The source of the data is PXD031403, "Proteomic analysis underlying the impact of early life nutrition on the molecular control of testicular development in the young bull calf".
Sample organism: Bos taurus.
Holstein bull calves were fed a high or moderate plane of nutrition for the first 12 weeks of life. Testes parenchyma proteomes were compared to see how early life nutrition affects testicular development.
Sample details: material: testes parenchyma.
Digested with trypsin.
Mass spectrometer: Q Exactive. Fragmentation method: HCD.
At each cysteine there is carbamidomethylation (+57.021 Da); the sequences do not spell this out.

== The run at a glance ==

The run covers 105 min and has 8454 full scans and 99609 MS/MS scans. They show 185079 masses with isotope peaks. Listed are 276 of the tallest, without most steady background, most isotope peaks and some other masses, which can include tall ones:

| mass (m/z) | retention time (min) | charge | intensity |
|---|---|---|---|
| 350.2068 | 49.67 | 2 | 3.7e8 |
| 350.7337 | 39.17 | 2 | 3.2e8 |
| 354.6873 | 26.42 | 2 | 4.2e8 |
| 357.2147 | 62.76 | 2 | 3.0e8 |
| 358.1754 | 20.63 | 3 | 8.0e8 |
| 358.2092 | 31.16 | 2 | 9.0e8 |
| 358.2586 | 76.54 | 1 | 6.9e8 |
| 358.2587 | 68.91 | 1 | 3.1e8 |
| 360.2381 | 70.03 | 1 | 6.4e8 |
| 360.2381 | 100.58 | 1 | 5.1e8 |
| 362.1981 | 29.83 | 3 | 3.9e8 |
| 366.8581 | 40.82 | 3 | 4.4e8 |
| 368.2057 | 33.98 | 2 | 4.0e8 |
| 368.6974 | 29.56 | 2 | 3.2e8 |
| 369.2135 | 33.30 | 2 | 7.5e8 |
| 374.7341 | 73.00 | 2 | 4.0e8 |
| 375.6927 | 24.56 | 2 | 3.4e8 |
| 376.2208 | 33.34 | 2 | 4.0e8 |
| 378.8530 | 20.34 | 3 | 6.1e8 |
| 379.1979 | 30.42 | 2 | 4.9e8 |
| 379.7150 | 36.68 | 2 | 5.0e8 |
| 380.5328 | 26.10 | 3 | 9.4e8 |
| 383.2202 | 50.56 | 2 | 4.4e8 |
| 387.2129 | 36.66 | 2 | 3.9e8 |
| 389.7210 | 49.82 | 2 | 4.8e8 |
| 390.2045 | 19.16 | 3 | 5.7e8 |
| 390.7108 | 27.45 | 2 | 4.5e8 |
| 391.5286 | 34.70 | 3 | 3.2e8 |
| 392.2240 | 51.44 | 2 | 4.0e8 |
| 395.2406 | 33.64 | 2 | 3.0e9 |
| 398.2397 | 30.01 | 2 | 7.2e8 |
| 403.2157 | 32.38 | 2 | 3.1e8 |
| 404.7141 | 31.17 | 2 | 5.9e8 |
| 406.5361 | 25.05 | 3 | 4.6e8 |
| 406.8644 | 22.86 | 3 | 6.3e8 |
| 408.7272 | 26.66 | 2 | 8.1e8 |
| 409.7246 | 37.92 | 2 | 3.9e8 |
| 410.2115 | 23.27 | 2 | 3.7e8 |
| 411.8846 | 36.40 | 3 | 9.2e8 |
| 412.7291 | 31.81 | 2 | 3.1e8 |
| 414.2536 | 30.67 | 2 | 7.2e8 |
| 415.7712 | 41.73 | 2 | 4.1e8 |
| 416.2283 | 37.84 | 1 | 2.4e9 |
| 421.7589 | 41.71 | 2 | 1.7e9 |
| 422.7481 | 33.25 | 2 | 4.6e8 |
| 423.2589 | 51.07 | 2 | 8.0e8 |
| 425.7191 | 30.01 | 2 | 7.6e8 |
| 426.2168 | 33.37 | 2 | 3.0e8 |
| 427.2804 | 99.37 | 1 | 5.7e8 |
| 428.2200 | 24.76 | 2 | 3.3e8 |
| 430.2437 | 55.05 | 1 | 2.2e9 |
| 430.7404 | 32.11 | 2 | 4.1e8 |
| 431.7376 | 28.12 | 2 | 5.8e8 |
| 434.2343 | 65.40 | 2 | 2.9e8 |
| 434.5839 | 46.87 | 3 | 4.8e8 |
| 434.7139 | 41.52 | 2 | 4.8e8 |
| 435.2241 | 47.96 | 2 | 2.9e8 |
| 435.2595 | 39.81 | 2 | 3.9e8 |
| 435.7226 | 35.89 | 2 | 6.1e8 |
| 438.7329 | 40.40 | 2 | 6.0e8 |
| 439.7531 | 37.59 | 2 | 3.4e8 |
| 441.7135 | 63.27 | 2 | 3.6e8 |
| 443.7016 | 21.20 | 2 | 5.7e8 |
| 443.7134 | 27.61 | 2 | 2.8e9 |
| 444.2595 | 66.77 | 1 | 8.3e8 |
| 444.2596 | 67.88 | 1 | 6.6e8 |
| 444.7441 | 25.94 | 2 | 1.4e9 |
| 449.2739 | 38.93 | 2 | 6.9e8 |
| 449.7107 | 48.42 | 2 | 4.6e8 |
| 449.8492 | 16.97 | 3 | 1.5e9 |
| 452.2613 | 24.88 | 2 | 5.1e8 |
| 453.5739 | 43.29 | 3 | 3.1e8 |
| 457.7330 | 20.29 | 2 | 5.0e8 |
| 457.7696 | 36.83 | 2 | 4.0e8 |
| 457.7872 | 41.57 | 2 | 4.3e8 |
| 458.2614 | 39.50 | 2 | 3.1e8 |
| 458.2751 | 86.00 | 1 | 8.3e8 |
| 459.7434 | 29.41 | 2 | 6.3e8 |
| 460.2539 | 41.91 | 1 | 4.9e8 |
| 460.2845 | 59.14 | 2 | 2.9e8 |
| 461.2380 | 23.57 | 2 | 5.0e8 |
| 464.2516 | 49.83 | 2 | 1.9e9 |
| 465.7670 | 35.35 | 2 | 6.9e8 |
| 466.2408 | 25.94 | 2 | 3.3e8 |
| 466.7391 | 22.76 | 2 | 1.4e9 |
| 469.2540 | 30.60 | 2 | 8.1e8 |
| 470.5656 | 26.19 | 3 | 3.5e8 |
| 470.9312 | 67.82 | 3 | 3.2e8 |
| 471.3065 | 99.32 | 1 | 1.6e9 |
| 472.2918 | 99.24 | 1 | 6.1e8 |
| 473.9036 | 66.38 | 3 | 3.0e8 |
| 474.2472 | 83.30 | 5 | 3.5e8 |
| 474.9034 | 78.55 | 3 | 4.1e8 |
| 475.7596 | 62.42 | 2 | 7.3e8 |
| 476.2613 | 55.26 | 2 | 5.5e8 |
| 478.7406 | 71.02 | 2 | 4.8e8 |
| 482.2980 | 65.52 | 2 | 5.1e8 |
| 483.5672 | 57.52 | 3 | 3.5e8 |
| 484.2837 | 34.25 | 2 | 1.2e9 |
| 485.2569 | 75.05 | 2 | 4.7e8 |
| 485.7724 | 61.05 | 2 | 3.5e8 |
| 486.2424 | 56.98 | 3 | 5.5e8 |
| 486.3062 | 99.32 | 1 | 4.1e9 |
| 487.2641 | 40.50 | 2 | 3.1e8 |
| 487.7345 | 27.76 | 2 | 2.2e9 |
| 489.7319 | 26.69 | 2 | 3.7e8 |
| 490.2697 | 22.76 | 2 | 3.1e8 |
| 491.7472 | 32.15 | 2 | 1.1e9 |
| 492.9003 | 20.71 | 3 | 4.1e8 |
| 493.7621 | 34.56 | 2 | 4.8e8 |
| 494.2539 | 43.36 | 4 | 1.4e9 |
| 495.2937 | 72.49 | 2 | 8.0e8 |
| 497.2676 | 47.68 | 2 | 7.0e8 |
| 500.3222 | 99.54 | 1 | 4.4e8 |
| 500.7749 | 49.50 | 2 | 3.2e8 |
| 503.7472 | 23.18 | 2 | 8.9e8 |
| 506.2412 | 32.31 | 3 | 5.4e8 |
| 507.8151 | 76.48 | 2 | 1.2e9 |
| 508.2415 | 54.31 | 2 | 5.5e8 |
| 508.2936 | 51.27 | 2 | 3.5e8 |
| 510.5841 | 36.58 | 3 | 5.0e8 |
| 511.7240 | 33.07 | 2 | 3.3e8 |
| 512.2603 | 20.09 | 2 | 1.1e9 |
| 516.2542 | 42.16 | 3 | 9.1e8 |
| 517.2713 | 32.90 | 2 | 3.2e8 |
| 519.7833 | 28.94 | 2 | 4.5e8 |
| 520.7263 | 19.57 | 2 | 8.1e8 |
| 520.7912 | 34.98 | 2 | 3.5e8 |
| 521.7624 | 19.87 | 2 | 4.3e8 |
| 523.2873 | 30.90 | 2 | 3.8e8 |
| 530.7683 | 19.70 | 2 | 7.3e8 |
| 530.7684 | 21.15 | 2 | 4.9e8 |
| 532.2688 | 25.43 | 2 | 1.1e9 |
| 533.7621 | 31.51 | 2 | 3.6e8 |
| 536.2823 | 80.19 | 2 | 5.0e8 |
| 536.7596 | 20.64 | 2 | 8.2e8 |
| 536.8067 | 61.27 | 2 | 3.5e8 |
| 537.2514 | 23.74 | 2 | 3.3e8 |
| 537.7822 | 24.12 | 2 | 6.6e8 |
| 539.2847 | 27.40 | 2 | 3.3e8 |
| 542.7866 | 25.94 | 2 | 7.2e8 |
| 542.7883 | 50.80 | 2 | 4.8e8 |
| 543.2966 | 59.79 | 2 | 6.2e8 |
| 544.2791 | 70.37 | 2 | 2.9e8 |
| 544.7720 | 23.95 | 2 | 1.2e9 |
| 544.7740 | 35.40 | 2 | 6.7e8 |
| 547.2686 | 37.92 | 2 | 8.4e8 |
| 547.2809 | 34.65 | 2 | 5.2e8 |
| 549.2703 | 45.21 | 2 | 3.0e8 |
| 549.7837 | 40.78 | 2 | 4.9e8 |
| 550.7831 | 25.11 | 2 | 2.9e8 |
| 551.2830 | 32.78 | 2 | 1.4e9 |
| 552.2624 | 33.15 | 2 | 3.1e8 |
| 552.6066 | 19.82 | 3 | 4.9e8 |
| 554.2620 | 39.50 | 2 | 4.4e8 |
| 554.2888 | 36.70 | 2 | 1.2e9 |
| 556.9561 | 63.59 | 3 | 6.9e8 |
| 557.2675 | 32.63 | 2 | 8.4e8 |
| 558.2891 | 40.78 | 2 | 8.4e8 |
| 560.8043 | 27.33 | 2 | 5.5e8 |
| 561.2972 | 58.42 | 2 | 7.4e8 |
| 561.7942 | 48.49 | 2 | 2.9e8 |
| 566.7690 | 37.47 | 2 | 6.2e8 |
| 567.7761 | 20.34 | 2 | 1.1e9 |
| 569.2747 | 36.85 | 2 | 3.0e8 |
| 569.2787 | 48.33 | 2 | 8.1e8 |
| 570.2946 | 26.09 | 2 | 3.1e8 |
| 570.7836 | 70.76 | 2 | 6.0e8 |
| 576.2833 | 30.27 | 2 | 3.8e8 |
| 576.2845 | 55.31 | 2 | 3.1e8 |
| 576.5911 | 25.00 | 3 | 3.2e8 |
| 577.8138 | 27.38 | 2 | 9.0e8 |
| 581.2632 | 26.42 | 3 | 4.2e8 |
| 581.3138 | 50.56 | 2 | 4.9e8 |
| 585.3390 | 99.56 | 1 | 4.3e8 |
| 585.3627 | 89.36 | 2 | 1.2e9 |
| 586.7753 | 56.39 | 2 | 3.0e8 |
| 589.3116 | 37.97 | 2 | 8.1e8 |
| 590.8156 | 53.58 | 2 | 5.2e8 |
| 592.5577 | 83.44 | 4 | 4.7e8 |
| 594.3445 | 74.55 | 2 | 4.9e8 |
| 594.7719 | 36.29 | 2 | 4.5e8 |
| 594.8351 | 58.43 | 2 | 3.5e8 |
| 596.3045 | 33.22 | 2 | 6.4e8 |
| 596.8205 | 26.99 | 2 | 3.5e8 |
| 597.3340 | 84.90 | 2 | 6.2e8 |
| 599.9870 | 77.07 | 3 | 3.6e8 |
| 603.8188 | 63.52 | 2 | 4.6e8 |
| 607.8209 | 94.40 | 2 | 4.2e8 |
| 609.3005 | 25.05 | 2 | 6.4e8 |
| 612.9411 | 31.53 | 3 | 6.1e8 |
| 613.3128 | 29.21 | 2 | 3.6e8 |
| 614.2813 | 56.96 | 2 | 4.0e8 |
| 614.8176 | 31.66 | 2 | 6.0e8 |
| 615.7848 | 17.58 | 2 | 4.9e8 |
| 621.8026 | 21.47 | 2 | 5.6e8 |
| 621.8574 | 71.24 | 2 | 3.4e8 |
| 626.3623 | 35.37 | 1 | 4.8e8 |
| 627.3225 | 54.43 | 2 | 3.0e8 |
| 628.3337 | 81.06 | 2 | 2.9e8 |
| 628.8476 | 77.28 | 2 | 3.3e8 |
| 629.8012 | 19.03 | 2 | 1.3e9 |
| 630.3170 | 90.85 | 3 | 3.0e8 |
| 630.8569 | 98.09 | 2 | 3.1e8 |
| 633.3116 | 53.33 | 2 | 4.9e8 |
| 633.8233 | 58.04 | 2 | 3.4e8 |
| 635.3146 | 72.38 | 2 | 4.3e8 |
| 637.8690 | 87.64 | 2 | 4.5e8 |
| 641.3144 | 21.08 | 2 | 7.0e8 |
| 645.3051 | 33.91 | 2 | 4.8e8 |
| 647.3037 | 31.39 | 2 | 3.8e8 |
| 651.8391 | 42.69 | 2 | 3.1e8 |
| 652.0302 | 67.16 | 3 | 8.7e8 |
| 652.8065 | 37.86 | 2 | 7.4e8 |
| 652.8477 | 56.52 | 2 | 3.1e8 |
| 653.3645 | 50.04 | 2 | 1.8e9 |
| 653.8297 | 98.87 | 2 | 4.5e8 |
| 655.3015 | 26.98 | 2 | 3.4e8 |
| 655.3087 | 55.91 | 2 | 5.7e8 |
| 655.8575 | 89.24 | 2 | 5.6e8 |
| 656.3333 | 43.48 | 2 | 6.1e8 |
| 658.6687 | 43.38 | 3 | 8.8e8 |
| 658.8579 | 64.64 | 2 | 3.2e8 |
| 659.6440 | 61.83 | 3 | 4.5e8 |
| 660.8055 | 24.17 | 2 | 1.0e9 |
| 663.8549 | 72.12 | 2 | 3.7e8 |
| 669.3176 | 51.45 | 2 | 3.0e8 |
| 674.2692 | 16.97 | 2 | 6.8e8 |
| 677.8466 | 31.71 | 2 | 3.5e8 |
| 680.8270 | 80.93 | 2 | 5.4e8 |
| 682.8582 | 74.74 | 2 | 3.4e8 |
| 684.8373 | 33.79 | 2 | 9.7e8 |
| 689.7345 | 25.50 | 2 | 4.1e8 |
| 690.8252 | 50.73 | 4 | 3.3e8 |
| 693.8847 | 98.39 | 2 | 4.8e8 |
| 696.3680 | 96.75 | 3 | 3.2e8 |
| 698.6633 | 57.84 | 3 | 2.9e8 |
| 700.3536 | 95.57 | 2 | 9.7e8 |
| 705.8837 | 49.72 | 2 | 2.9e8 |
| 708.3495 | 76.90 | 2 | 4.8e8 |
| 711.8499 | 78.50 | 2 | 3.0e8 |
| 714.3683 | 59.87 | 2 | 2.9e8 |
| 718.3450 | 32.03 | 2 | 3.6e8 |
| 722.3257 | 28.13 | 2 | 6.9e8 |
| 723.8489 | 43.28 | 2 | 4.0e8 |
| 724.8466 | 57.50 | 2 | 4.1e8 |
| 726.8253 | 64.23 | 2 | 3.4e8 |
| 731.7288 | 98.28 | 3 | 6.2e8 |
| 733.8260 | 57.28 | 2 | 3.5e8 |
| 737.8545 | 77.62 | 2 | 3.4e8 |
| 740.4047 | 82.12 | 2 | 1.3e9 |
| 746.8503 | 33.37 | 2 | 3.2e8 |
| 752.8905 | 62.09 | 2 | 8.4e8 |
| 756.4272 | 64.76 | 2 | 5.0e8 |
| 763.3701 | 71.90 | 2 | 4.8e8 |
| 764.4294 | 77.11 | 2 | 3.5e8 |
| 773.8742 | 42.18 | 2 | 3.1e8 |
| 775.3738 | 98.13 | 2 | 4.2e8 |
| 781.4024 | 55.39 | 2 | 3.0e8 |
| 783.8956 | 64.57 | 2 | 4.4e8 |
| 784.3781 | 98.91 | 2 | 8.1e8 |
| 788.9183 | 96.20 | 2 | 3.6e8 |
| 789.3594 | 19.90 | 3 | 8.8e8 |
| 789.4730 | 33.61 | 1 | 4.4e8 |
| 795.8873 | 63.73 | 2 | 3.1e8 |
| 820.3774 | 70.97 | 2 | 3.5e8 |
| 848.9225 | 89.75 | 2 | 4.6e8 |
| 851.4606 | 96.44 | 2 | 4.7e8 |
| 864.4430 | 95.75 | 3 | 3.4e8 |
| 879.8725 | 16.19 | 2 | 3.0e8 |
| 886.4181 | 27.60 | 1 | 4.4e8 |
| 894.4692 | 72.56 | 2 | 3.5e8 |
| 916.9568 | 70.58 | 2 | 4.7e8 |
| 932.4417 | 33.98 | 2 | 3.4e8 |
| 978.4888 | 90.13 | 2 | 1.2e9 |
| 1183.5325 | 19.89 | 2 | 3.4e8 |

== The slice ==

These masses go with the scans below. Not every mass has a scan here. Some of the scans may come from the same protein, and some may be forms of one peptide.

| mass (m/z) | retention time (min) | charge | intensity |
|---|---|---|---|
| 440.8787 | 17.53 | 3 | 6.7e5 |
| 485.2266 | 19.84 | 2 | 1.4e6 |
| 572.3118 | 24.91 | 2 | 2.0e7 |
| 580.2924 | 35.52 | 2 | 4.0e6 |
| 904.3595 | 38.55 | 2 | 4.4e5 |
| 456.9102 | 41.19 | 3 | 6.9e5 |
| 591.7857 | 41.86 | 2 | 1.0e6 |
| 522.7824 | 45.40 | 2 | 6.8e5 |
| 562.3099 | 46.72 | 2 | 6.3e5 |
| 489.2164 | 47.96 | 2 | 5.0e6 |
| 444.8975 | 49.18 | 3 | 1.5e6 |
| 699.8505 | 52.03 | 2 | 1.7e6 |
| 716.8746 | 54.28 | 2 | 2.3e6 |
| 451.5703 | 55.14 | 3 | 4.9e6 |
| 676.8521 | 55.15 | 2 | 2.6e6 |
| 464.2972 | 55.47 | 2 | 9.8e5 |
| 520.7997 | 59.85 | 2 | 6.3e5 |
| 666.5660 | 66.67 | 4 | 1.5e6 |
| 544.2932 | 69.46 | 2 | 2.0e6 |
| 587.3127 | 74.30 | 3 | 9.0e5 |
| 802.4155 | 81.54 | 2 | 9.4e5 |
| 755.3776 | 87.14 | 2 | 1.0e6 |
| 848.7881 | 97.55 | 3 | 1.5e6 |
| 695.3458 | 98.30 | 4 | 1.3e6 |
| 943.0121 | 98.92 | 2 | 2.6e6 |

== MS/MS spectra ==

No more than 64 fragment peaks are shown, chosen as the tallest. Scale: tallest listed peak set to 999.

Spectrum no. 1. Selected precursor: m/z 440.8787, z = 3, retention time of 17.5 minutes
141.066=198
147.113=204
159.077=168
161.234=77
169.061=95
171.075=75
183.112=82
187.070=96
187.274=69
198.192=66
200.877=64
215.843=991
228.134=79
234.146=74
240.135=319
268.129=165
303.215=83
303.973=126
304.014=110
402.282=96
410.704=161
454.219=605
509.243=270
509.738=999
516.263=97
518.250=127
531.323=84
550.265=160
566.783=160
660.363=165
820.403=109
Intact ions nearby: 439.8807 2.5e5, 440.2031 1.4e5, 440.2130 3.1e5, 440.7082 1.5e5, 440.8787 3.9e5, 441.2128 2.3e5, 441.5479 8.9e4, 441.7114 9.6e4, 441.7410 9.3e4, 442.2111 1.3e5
Suggested sequence: EGVQSCEEVRK
Est. probability: 99%
From: Glypican 5 (GPC5, A0AAA9TLA8)
Annotation: 509.738 y8-NH3++; 454.219 y7++; 509.243 y8-H2O++; 147.113 y1; 159.077 a2; 660.363 y5; 268.129 b3-H2O; 410.704 y6++; 518.250 y8++; 820.403 y6; 187.070 b2; 402.282 y3; 169.061 b2-H2O; 531.323 y4; 303.215 y2; 228.134 internal VQ

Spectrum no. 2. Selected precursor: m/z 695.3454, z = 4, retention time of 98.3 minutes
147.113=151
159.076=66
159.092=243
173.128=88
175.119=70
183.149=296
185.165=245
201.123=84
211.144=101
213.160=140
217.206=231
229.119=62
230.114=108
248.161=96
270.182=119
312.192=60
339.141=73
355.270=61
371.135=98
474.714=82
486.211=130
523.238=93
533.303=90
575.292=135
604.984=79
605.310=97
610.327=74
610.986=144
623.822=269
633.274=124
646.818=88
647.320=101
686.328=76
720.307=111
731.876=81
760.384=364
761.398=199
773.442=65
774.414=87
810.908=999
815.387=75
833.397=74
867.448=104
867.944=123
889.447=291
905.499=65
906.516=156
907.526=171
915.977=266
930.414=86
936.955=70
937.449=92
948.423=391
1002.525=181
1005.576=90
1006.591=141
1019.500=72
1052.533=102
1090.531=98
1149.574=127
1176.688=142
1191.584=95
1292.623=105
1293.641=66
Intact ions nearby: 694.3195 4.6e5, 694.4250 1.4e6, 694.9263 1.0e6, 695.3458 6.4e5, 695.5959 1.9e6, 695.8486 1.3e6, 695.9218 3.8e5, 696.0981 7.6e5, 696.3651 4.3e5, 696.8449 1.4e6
Suggested sequence: SNHFFSLDPITGAVTTAEELDRETK
Est. probability: 99%
From: Cadherin EGF LAG seven-pass G-type receptor 2 (CELSR2, G3MXZ5)
Annotation: 810.908 y15++; 948.423 b8; 760.384 y14++; 183.149 internal PI-CO; 915.977 y17++; 147.113 y1; 610.986 y17+++; 486.211 b4; 633.274 b5; 867.944 y16++ M+1; 720.307 b6; 230.114 internal TGA; 1292.623 y11; 867.448 y16++; 647.320 y11++ M+1; 211.144 internal PI; 1090.531 y9; 248.161 y2; 1191.584 y10; 523.238 b9++; 533.303 y4; 173.128 internal SL-CO; 646.818 y11++; 930.414 b8-H2O; 201.123 internal SL; 474.714 b8++; 731.876 y13++; 815.387 b7-H2O; 833.397 b7; 339.141 b3; 1019.500 y8; 159.076 internal TG; 229.119 internal LD; 312.192 internal PIT

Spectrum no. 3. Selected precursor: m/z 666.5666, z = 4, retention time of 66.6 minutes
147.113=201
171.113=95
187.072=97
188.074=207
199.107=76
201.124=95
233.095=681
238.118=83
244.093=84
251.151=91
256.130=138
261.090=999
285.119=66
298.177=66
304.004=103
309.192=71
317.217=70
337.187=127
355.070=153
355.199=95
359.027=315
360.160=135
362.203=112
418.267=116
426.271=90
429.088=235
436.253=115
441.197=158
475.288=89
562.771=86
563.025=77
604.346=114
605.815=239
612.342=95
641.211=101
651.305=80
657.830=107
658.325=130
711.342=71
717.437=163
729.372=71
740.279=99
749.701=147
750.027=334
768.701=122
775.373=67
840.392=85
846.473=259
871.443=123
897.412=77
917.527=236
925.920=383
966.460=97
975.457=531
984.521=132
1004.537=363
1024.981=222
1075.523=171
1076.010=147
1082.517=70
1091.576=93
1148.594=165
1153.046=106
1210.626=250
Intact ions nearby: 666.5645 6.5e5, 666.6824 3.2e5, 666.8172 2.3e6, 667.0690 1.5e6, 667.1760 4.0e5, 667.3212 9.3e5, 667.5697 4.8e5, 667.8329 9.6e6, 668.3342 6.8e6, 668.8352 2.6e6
Suggested sequence: MEVGPTVVGDEHSDPELMQHLGASK
Est. probability: 99%
From: GTP cyclohydrolase 1 feedback regulatory protein (GCHFR, Q32L41)
Annotation: 261.090 b2; 233.095 a2; 975.457 y18++; 925.920 y17++; 1210.626 y11; 605.815 y11++; 1024.981 y19++; 147.113 y1; 1075.523 y20++; 749.701 y21+++; 256.130 internal GPT; 360.160 b3; 984.521 y9; 871.443 y8; 768.701 y22+++; 362.203 y4; 612.342 y6; 171.113 internal LG; 201.124 internal TV; 355.199 internal VGPT; 251.151 internal HL; 475.288 y5; 238.118 internal GPT-H2O; 897.412 y16++; 199.107 internal PT; 775.373 y14++; 298.177 internal PTV

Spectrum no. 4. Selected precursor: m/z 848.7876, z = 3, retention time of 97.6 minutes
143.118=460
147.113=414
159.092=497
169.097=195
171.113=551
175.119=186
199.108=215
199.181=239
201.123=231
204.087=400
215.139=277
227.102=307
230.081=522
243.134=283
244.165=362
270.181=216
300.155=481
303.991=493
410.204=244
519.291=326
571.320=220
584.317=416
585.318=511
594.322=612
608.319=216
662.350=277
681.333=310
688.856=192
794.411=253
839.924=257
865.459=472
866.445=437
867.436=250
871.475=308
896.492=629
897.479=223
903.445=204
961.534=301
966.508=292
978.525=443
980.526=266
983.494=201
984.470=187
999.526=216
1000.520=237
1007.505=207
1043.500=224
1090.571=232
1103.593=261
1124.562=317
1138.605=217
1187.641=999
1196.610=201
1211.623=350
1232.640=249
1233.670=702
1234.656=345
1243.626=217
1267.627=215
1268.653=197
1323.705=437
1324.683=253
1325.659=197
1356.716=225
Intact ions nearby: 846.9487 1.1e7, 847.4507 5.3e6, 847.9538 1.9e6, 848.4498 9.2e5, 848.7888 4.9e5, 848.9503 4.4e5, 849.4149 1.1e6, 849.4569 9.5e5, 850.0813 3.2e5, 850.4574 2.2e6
Suggested sequence: LSDSQKLPTSWLPEMTSPVISVK isolated at M+1
Est. probability: 85%
Alternative assignments: something else - 15%
From: Coxsackievirus and adenovirus receptor homolog (CXADR, Q8WMV3)
Annotation: 1187.641 y11; 594.322 y11++; 585.318 y11-H2O++; 159.092 Imm-W; 147.113 y1; 961.534 y9; 215.139 y4-NH3++; 1090.571 y10; 201.123 b2; 1356.716 b12; 1243.626 b11

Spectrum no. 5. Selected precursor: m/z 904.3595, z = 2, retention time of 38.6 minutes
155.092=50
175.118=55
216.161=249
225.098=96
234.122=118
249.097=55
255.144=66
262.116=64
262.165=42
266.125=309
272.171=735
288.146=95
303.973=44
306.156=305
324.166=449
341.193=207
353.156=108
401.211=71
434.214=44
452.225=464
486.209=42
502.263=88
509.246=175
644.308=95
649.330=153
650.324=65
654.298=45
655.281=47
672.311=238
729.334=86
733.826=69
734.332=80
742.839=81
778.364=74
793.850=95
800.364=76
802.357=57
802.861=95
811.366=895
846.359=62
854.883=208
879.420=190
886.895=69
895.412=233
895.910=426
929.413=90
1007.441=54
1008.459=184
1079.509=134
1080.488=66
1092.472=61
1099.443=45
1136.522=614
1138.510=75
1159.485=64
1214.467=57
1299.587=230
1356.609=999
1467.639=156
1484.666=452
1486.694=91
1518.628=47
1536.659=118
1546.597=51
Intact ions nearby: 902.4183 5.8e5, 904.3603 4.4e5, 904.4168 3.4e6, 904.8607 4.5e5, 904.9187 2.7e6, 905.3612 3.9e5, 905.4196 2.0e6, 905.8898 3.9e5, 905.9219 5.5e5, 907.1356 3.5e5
Suggested sequence: NFSNMDDEDNYSAASK
Est. probability: 60%
Alternative assignments: something else - 40%
From: Centromere/kinetochore protein zw10 homolog (ZW10, A0AAF6DLP6), if the peptide is right
Annotation: 234.122 a2; 262.116 b2; 1214.467 y11; 1546.597 y14; 1099.443 y10
Probable second peptide in the scan: VSHQGYGAETEFTEPR (2+, m/z 904.42): 175.118 y1; 272.171 y2; 324.166 b3; 401.211 y3; 452.225 b4; 502.263 y4; 509.246 b5; 649.330 y5; 672.311 b6; 729.334 b7; 800.364 b8; 879.420 y7; 929.413 b9; 1008.459 y8; 1136.522 y10; 1299.587 y11; 1356.609 y12; 1484.666 y13; 1536.659 b14

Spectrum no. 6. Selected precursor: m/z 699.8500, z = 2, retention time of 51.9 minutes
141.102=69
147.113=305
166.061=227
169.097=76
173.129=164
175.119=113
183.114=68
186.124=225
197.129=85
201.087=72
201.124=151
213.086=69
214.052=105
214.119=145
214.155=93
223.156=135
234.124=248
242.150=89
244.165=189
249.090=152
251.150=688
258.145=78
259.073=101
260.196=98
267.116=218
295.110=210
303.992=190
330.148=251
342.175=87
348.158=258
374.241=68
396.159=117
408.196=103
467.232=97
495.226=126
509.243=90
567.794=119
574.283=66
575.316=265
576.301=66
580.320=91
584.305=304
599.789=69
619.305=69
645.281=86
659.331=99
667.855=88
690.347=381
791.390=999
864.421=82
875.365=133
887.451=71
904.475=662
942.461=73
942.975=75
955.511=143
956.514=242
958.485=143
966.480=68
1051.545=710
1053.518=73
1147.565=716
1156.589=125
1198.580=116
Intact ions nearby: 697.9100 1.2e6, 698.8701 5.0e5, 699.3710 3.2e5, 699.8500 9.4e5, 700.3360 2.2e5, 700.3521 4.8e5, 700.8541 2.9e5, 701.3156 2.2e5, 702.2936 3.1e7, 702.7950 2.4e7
Suggested sequence: VTM(+15.99)FLTDSNNIK
Est. probability: 99%
From: Lysine--tRNA ligase (KARS1, F1MMK8)
Annotation: 791.390 y7; 1051.545 y9; 904.475 y8; 690.347 y6; 147.113 y1; 575.316 y5; 348.158 b3; 330.148 b3-H2O; 267.116 internal M(+15.99)F-CO; 295.110 internal M(+15.99)F; 173.129 a2; 249.090 internal TM(+15.99); 201.124 b2; 495.226 b4; 567.794 y10-CH4SO++; 396.159 internal TM(+15.99)F; 1198.580 y10; 408.196 internal M(+15.99)FL; 260.196 y2; 467.232 a4; 509.243 internal TM(+15.99)FL; 667.855 parent-CH4SO++; 342.175 internal NNI; 887.451 y8-NH3; 599.789 y10++; 374.241 y3; 183.114 b2-H2O

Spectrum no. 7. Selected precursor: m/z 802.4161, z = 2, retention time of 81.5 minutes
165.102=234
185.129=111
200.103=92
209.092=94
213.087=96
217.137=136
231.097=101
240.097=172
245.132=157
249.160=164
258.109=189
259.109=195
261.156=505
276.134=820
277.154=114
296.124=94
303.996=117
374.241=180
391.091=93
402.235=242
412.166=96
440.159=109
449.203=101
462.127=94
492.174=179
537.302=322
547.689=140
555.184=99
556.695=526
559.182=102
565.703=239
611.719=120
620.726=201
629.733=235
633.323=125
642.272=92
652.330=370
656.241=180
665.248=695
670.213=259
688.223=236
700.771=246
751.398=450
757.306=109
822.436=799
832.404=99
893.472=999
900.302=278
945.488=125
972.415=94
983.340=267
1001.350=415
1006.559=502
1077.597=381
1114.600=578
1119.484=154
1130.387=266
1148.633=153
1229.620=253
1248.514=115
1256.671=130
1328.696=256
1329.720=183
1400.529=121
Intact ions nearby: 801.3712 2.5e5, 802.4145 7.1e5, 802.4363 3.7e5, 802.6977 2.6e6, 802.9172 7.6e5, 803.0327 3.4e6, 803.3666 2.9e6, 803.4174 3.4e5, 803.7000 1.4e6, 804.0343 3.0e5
Suggested sequence: FQVDPSGEIIELEK
Est. probability: 90%
From: MYG1 exonuclease (MYG1, Q58DG1)
Annotation: 276.134 b2; 1114.600 y10; 1328.696 b12; 1229.620 y11; 259.109 b2-NH3
Probable second peptide in the scan: EPACDDPDTEQAALAAVDYINK (3+, m/z 802.70): 261.156 y2; 374.241 y3; 537.302 y4; 652.330 y5; 688.223 b6; 751.398 y6; 822.436 y7; 893.472 y8; 900.302 b8; 1001.350 b9; 1006.559 y9; 1077.597 y10; 1130.387 b10; 1148.633 y11; 1400.529 b13

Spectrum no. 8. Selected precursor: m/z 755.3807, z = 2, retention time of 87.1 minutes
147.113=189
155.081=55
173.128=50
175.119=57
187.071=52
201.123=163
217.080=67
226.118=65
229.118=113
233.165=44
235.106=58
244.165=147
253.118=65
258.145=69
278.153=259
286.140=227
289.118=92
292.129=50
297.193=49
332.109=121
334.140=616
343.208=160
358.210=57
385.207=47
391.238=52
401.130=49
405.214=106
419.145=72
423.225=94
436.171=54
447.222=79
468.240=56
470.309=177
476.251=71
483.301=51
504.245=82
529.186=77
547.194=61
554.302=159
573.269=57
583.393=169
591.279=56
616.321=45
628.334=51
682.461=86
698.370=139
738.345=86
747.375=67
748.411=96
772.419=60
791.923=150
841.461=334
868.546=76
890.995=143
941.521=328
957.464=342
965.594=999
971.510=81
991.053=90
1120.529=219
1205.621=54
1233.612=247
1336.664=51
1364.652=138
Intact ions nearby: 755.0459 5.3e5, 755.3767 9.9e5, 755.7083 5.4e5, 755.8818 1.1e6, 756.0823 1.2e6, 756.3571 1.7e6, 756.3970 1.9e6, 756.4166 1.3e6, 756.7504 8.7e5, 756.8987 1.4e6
Suggested sequence: LDFYQNSWLPAR
Est. probability: 90%
From: MYG1 exonuclease (MYG1, Q58DG1)
Annotation: 201.123 a2; 343.208 y3; 229.118 b2; 971.510 y8; 175.119 y1

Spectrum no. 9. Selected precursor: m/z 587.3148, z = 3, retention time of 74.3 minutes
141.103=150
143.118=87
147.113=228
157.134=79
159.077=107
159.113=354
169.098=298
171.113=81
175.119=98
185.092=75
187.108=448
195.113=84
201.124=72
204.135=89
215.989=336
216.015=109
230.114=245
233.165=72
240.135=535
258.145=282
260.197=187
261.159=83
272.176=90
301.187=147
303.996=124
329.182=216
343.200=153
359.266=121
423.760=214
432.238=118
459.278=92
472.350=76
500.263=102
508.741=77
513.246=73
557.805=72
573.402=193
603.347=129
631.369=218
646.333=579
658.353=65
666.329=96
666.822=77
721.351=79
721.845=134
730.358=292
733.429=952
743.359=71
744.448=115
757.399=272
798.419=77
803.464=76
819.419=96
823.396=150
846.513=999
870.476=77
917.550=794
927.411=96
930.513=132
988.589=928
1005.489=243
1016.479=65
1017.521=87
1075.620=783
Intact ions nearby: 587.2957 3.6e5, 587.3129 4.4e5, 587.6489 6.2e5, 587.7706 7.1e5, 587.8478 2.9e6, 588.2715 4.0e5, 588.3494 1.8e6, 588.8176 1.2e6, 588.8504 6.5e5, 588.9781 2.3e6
Suggested sequence: RFQVDPSGEIIELEK
Est. probability: 90%
From: MYG1 exonuclease (MYG1, Q58DG1)
Annotation: 646.333 b5; 258.145 y2-H2O; 147.113 y1; 631.369 y5; 930.513 y8; 432.238 b3; 744.448 y6; 508.741 b9++; 798.419 b14-H2O++; 557.805 y10++; 1016.479 b9
Probable second peptide in the scan: VSAALCTLVLK (2+, m/z 587.85): 187.108 b2; 260.197 y2; 329.182 b4; 359.266 y3; 472.350 y4; 573.402 y5; 733.429 y6; 846.513 y7; 917.550 y8; 988.589 y9; 1075.620 y10

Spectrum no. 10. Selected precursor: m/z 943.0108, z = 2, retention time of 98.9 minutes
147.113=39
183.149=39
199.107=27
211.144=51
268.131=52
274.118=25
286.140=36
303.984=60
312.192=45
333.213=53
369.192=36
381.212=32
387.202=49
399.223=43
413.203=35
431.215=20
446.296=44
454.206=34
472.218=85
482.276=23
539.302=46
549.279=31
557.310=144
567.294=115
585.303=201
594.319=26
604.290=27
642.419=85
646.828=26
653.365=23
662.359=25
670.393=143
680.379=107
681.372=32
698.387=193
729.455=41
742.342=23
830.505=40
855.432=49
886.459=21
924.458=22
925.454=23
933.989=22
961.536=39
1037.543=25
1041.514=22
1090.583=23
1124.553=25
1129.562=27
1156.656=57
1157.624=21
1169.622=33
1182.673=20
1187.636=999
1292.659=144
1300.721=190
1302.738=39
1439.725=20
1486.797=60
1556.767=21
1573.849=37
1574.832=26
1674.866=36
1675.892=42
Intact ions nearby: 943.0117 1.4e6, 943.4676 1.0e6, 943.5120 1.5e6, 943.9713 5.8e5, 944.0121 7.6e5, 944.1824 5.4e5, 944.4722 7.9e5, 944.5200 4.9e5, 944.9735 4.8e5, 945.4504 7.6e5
Suggested sequence: LPTSWLPEMTSPVISVK
Est. probability: 99%
From: Coxsackievirus and adenovirus receptor homolog (CXADR, Q8WMV3)
Annotation: 1187.636 y11; 585.303 b5; 698.387 b6; 1300.721 y12; 557.310 a5; 670.393 a6; 567.294 b5-H2O; 680.379 b6-H2O; 472.218 internal PTSW; 642.419 y6; 1486.797 y13; 333.213 y3; 268.131 internal PTS-H2O; 211.144 b2; 387.202 internal SWL; 312.192 b3; 446.296 y4; 399.223 b4; 729.455 y7; 830.505 y8; 183.149 a2; 147.113 y1; 961.536 y9; 286.140 internal PTS; 369.192 internal SWL-H2O; 1674.866 y15; 1169.622 y11-H2O; 381.212 b4-H2O; 199.107 internal PT; 594.319 y11++; 274.118 internal SW; 1090.583 y10; 886.459 y16++; 1439.725 b13

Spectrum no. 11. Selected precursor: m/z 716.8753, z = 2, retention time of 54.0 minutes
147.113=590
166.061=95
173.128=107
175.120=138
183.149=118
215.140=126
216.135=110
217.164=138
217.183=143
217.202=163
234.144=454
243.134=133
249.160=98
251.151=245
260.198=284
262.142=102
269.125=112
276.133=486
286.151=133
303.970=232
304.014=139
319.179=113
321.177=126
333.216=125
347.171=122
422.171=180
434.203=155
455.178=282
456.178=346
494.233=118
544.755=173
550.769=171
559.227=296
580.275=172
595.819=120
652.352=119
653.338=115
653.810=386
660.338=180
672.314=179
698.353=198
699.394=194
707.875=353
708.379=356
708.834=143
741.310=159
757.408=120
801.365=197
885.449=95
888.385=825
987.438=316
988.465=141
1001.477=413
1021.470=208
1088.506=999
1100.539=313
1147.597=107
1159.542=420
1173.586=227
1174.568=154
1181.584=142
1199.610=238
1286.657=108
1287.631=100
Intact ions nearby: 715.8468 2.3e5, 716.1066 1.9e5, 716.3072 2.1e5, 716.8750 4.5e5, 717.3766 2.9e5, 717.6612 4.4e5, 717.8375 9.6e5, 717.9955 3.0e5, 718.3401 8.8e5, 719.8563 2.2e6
Suggested sequence: ERPGADDFVLVSK
Est. probability: 99%
From: TBC1 domain family member 5 (TBC1D5, F1N3C5)
Annotation: 888.385 b8; 147.113 y1; 234.144 y2; 708.379 parent-H2O++ M+1; 707.875 parent-H2O++; 987.438 b9; 1100.539 b10; 1199.610 b11; 550.769 b10++; 741.310 b7; 1181.584 b11-H2O; 286.151 b2; 333.216 y3; 652.352 y12++; 494.233 b9++; 269.125 b2-NH3; 216.135 y2-H2O; 1286.657 b12; 1147.597 y11

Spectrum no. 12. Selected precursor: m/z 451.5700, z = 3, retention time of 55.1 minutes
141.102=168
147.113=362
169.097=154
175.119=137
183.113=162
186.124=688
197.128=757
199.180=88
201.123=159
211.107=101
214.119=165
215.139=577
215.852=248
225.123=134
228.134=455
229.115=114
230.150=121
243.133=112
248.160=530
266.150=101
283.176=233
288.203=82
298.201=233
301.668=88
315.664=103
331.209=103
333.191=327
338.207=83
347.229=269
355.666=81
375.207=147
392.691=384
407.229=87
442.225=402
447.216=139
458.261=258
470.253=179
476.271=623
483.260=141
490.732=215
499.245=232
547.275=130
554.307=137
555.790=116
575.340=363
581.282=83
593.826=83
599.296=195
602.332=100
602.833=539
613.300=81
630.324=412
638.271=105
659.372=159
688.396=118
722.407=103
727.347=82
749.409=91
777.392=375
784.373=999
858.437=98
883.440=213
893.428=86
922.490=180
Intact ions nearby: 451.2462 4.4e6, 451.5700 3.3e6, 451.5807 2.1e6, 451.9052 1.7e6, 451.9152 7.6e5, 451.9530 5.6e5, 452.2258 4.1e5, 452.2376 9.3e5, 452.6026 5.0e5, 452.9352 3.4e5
Suggested sequence: ELLNVGQEHWK
Est. probability: 99%
From: Sorting nexin (SNX9, F1N6W6)
Annotation: 784.373 y6; 215.139 a2; 442.225 y7++; 392.691 y6++; 147.113 y1; 333.191 y2; 499.245 y8++; 490.732 y8-NH3++; 883.440 b8; 599.296 y4; 470.253 b4; 225.123 b2-H2O; 547.275 y9-NH3++; 555.790 y9++; 243.133 b2; 338.207 b3-H2O; 581.282 y4-H2O; 727.347 y5; 355.666 y5-NH3++

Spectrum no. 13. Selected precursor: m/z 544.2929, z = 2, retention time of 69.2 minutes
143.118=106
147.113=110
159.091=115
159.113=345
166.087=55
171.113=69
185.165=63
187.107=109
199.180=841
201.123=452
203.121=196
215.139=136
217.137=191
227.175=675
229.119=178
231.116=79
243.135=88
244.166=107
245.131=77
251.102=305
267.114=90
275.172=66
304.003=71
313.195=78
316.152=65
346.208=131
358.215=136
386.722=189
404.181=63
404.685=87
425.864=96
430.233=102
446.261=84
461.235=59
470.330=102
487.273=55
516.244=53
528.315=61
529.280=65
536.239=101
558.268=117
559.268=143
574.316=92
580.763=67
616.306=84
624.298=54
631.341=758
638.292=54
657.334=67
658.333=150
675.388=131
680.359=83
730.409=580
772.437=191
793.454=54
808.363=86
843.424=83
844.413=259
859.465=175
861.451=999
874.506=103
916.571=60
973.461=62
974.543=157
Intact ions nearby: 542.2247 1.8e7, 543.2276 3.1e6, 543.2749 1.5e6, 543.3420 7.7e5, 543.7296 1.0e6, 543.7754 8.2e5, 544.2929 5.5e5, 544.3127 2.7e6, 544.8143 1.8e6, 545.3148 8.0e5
Suggested sequence: DISPFGNIPK
Est. probability: 99%
From: Glypican 5 (GPC5, A0AAA9TLA8)
Annotation: 201.123 a2; 844.413 b8; 772.437 y7; 386.722 y7++; 229.119 b2; 859.465 y8; 675.388 y6; 147.113 y1; 244.166 y2; 430.233 y8++; 316.152 b3; 528.315 y5

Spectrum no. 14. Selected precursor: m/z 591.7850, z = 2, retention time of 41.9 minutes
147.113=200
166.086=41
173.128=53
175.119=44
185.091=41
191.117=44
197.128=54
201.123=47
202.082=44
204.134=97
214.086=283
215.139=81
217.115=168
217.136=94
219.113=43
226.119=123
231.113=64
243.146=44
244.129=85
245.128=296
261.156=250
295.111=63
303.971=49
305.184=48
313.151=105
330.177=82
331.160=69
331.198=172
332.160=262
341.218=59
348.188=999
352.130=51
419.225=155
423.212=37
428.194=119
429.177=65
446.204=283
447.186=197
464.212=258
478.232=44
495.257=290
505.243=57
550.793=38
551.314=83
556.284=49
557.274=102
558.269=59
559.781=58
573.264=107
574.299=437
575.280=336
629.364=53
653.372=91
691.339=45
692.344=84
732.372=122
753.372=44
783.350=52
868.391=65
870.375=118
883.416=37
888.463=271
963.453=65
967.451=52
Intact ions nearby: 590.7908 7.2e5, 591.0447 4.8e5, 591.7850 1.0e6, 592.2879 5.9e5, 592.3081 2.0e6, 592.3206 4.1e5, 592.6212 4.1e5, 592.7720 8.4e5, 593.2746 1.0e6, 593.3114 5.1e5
Suggested sequence: FM(+15.99)GVCQLPSK
Est. probability: 90%
From: DNA polymerase beta (POLB, Q27958)
Annotation: 888.463 y8; 147.113 y1; 331.198 y3; 217.115 y2-NH3; 732.372 y6; 231.113 b2-CH4SO; 295.111 b2; 352.130 b3

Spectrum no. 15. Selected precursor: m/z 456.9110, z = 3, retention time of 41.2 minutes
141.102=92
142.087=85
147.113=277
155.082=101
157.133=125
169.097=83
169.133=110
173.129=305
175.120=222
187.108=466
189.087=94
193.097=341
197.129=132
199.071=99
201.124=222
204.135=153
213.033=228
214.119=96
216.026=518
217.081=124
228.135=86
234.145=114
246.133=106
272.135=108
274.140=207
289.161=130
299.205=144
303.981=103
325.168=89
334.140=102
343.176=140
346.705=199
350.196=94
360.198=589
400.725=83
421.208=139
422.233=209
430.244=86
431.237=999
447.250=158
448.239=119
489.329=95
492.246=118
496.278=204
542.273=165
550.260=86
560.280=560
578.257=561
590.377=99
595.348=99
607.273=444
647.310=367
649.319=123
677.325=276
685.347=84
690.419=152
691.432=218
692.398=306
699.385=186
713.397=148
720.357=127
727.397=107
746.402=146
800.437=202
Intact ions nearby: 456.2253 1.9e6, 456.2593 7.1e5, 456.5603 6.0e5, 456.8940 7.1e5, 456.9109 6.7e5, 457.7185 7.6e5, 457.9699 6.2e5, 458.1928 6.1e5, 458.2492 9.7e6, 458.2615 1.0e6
Suggested sequence: YREEVPVYVSK
Est. probability: 99%
From: Centromere/kinetochore protein zw10 homolog (ZW10, A0AAF6DLP6)
Annotation: 578.257 b4; 692.398 y6; 147.113 y1; 677.325 b5; 496.278 y4; 346.705 y6++; 234.145 y2; 595.348 y5; 550.260 a4

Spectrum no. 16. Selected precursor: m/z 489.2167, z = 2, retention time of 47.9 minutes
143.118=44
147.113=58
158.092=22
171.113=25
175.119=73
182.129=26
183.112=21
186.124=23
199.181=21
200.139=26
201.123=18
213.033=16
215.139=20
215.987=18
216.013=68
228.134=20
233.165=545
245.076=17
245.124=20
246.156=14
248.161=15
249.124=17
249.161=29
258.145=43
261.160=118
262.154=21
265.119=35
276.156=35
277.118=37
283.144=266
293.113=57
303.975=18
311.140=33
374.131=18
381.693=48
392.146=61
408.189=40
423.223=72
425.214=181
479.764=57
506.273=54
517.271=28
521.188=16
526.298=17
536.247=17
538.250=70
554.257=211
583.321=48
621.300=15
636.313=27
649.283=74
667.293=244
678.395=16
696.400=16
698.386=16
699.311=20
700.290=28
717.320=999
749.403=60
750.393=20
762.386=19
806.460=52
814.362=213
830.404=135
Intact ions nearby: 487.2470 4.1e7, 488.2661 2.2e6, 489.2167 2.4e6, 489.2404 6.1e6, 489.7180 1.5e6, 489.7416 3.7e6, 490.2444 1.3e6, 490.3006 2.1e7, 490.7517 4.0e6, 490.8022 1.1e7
Suggested sequence: YFEDFEK
Est. probability: 99%
From: DNA polymerase beta (POLB, Q27958)
Annotation: 283.144 a2; 667.293 y5; 814.362 y6; 649.283 y5-H2O; 423.223 y3; 538.250 y4; 392.146 internal FED; 147.113 y1; 258.145 y2-H2O; 276.156 y2; 311.140 b2; 521.188 internal EDFE

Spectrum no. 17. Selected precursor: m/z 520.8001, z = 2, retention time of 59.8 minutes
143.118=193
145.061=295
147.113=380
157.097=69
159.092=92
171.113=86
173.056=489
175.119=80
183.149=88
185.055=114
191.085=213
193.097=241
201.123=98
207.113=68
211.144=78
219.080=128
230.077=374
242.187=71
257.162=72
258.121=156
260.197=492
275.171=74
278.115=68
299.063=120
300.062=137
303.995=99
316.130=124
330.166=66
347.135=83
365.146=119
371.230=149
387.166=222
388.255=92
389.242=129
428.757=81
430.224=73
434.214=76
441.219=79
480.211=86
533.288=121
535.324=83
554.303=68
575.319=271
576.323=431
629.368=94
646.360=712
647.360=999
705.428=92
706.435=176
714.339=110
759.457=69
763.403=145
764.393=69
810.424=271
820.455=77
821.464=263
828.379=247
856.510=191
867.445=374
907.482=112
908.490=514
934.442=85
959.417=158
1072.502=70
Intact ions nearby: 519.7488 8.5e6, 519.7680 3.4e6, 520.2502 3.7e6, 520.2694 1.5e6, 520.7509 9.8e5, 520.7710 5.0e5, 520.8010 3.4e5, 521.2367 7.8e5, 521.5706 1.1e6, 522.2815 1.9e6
Suggested sequence: PSPLIVMQR
Est. probability: 85%
Alternative assignments: something else - 15%
From: Mitochondrial fission regulator 1-like (MTFR1L, Q3ZBW7)
Annotation: 856.510 y7; 533.288 y4; 428.757 y7++; 175.119 y1; 434.214 y3; 157.097 a2; 759.457 y6

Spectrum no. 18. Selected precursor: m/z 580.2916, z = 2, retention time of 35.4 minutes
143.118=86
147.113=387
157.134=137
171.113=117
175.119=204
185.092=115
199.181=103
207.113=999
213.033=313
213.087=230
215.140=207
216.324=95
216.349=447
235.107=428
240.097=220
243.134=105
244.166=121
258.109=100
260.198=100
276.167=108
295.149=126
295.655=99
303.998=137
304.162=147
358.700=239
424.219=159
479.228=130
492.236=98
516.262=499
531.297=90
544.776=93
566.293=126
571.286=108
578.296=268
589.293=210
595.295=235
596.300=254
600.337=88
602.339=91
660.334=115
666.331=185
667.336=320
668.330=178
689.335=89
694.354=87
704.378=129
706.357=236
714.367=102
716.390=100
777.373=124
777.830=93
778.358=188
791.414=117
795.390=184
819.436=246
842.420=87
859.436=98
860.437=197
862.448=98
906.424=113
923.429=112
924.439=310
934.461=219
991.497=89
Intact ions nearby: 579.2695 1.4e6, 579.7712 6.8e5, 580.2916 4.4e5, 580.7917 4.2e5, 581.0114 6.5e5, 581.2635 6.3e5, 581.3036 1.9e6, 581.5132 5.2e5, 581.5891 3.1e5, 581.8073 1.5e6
Suggested sequence: AGPDLQVCTAK
Est. probability: 99%
From: Glypican 5 (GPC5, A0AAA9TLA8)
Annotation: 516.262 y9++; 147.113 y1; 578.296 y5; 819.436 y7; 706.357 y6; 934.461 y8; 479.228 y4; 571.286 parent-H2O++; 544.776 y10++; 689.335 y6-NH3

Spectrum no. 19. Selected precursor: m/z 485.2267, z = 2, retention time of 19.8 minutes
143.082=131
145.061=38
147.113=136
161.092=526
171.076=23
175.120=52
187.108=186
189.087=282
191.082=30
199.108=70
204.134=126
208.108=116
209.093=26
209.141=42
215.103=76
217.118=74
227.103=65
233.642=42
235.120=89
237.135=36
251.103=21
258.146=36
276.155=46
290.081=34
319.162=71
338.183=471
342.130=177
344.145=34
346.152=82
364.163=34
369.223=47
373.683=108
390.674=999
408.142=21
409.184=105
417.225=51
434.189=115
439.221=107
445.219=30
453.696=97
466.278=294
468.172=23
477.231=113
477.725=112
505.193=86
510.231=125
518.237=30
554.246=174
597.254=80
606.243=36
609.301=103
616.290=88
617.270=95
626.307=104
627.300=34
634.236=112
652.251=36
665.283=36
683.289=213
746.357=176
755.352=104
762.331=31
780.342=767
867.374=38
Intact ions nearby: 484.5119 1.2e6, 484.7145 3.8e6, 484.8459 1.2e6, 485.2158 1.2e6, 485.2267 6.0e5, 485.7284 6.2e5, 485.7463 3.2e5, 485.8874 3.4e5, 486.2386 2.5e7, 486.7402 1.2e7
Suggested sequence: DVECPPPR
Est. probability: 90%
From: Lysine--tRNA ligase (KARS1, F1MMK8)
Annotation: 466.278 y4; 187.108 a2; 626.307 y5; 755.352 y6; 215.103 b2; 175.120 y1; 369.223 y3; 233.642 y4++; 344.145 b3
Probable second peptide in the scan: TSPEDYEK (2+, m/z 484.71): 147.113 y1; 189.087 b2; 276.155 y2; 439.221 y3; 554.246 y4; 683.289 y5; 780.342 y6; 867.374 y7

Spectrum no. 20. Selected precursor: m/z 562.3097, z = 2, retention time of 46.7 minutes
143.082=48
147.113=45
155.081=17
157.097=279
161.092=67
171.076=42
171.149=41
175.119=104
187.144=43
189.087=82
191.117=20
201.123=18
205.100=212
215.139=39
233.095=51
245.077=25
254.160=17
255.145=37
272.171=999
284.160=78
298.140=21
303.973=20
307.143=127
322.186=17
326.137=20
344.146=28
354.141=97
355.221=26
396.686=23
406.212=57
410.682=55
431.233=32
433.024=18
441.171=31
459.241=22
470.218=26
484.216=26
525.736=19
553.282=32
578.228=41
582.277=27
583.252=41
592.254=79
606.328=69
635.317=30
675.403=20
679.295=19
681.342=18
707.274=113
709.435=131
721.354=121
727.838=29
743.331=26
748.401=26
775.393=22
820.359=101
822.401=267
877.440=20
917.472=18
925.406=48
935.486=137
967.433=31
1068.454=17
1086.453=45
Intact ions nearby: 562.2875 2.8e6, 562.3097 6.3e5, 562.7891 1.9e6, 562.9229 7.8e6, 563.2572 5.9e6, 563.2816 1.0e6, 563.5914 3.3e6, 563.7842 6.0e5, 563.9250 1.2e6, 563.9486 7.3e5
Suggested sequence: EDVAPGAPVLR
Est. probability: 90%
From: Cadherin EGF LAG seven-pass G-type receptor 2 (CELSR2, G3MXZ5)
Annotation: 709.435 y7; 175.119 y1; 344.146 b3; 355.221 y7++; 245.077 b2; 326.137 b3-H2O
Probable second peptide in the scan: STLTDSLVCK (2+, m/z 562.29): 147.113 y1; 189.087 b2; 307.143 y2; 406.212 y3; 606.328 y5; 721.354 y6; 822.401 y7; 935.486 y8

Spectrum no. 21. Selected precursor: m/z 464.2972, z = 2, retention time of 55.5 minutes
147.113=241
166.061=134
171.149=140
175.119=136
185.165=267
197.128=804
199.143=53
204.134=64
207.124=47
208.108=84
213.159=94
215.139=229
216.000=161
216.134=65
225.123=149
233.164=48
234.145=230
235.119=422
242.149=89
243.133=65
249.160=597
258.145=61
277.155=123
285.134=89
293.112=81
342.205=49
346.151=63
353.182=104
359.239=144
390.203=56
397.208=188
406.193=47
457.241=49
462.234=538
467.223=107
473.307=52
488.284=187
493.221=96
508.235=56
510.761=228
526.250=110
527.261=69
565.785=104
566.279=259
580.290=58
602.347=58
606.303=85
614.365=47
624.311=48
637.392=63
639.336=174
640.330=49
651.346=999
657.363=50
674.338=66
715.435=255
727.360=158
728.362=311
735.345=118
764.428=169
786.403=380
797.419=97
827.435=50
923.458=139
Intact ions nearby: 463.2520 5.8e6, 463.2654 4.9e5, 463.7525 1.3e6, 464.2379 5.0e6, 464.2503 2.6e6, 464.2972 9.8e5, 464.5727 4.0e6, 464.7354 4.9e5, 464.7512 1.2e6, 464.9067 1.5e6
Suggested sequence: LVLEVVQK
Est. probability: 90%
From: Centromere/kinetochore protein zw10 homolog (ZW10, A0AAF6DLP6)
Annotation: 185.165 a2; 715.435 y6; 147.113 y1; 213.159 b2; 258.145 y2-NH3; 602.347 y5; 473.307 y4
Probable second peptide in the scan: EIQPHFLEYSK (3+, m/z 464.24): 234.145 y2; 243.133 b2; 397.208 y3; 526.250 y4; 639.336 y5; 786.403 y6; 923.458 y7

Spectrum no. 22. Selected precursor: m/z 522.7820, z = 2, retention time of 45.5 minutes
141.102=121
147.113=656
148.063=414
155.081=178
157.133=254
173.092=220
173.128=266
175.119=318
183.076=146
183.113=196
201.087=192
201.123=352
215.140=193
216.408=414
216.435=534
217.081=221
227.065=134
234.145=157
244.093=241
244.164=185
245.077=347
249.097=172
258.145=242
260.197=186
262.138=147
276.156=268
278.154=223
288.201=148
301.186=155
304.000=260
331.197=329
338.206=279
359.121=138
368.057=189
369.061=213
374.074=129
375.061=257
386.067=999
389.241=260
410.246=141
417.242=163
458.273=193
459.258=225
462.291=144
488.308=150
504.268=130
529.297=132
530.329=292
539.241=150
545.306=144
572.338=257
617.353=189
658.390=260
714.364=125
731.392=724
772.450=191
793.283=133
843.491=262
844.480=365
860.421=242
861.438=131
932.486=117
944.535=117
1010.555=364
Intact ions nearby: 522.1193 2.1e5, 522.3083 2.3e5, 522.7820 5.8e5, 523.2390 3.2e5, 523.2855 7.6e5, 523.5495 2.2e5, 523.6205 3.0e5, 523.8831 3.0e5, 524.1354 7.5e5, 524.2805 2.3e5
Suggested sequence: EAINEVLEK
Est. probability: 99%
From: Lariat debranching enzyme (DBR1, A5PJS3)
Annotation: 731.392 y6; 147.113 y1; 844.480 y7; 276.156 y2; 389.241 y3; 258.145 y2-H2O; 173.092 a2; 201.087 b2; 617.353 y5; 539.241 b5-H2O; 488.308 y4; 183.076 b2-H2O; 714.364 y6-NH3
Probable second peptide in the scan: VTASLLGAPSK (2+, m/z 522.31): 201.123 b2; 234.145 y2; 331.197 y3; 459.258 y5; 572.338 y6; 843.491 y9

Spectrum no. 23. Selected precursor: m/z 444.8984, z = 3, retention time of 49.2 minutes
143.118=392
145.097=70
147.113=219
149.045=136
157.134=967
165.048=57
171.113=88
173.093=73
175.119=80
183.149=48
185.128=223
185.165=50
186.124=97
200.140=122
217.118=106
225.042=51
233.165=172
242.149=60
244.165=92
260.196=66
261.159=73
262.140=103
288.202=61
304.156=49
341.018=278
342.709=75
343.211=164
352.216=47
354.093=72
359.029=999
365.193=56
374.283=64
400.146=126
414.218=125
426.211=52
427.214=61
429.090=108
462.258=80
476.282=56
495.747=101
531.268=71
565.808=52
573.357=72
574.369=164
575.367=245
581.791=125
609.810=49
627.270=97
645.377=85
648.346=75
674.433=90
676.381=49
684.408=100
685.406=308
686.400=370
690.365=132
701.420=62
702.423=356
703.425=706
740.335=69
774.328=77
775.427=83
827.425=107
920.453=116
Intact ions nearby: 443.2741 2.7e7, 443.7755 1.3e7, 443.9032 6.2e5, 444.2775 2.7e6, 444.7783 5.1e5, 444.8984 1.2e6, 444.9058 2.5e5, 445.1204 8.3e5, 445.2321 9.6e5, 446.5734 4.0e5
Suggested sequence: GLTAYHDISLDK
Est. probability: 99%
From: Integral membrane protein 2C (ITM2C, A2VDN0)
Annotation: 143.118 a2; 147.113 y1; 690.365 y6; 414.218 y7++; 581.791 y10++; 827.425 y7; 262.140 y2; 495.747 y8++; 244.165 a3; 171.113 b2; 462.258 y4; 531.268 y9++; 740.335 b7-H2O; 427.214 b8-H2O++

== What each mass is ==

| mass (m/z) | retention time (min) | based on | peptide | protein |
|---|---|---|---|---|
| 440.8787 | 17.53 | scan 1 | EGVQSCEEVRK | GPC5 |
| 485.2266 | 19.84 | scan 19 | DVECPPPR | KARS1 |
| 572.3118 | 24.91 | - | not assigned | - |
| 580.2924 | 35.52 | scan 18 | AGPDLQVCTAK | GPC5 |
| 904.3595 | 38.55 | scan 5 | NFSNMDDEDNYSAASK (uncertain) | ZW10, if the peptide is right |
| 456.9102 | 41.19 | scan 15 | YREEVPVYVSK | ZW10 |
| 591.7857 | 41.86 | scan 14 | FM(+15.99)GVCQLPSK | POLB |
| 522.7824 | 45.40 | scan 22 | EAINEVLEK | DBR1 |
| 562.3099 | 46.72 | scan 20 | EDVAPGAPVLR | CELSR2 |
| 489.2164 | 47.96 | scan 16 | YFEDFEK | POLB |
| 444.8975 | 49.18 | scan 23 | GLTAYHDISLDK | ITM2C |
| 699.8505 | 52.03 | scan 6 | VTM(+15.99)FLTDSNNIK | KARS1 |
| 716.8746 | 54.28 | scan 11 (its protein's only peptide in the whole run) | ERPGADDFVLVSK | TBC1D5 (rests on one peptide) |
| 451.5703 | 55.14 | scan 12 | ELLNVGQEHWK | SNX9 |
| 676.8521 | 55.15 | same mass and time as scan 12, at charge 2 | ELLNVGQEHWK | SNX9 |
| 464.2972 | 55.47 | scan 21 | LVLEVVQK | ZW10 |
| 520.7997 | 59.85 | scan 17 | PSPLIVMQR | MTFR1L |
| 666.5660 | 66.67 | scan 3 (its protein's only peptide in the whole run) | MEVGPTVVGDEHSDPELMQHLGASK | GCHFR (rests on one peptide) |
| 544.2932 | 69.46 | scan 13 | DISPFGNIPK | GPC5 |
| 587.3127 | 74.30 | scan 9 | RFQVDPSGEIIELEK | MYG1 |
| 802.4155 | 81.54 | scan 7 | FQVDPSGEIIELEK | MYG1 |
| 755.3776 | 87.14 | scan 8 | LDFYQNSWLPAR | MYG1 |
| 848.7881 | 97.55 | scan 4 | LSDSQKLPTSWLPEMTSPVISVK isolated at M+1 | CXADR |
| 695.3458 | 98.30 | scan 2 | SNHFFSLDPITGAVTTAEELDRETK | CELSR2 |
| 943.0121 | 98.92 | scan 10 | LPTSWLPEMTSPVISVK | CXADR |

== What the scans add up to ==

- Scans 1, 13 and 18: 3 peptides of Glypican 5 (GPC5, A0AAA9TLA8). These scans cover residues 25-35, 54-64 and 200-209 of its 613 residues.
- Scans 2 and 20: 2 peptides of Cadherin EGF LAG seven-pass G-type receptor 2 (CELSR2, G3MXZ5). These scans cover residues 225-249 and 407-417 of its 3013 residues.
- Scans 4 and 10: 2 peptides of Coxsackievirus and adenovirus receptor homolog (CXADR, Q8WMV3). These scans cover residues 178-200 of its 365 residues.
- Scans 6 and 19: 2 peptides of Lysine--tRNA ligase (KARS1, F1MMK8). These scans cover residues 611-618 and 734-745 of its 777 residues.
- Scans 7, 8 and 9: 3 peptides of MYG1 exonuclease (MYG1, Q58DG1). These scans cover residues 232-243 and 253-267 of its 381 residues.
- Scans 14 and 16: 2 peptides of DNA polymerase beta (POLB, Q27958). These scans cover residues 142-148 and 235-244 of its 335 residues.
- Scans 15 and 21: 2 peptides of Centromere/kinetochore protein zw10 homolog (ZW10, A0AAF6DLP6). These scans cover residues 298-305 and 715-725 of its 785 residues. Scan 5 may belong here too.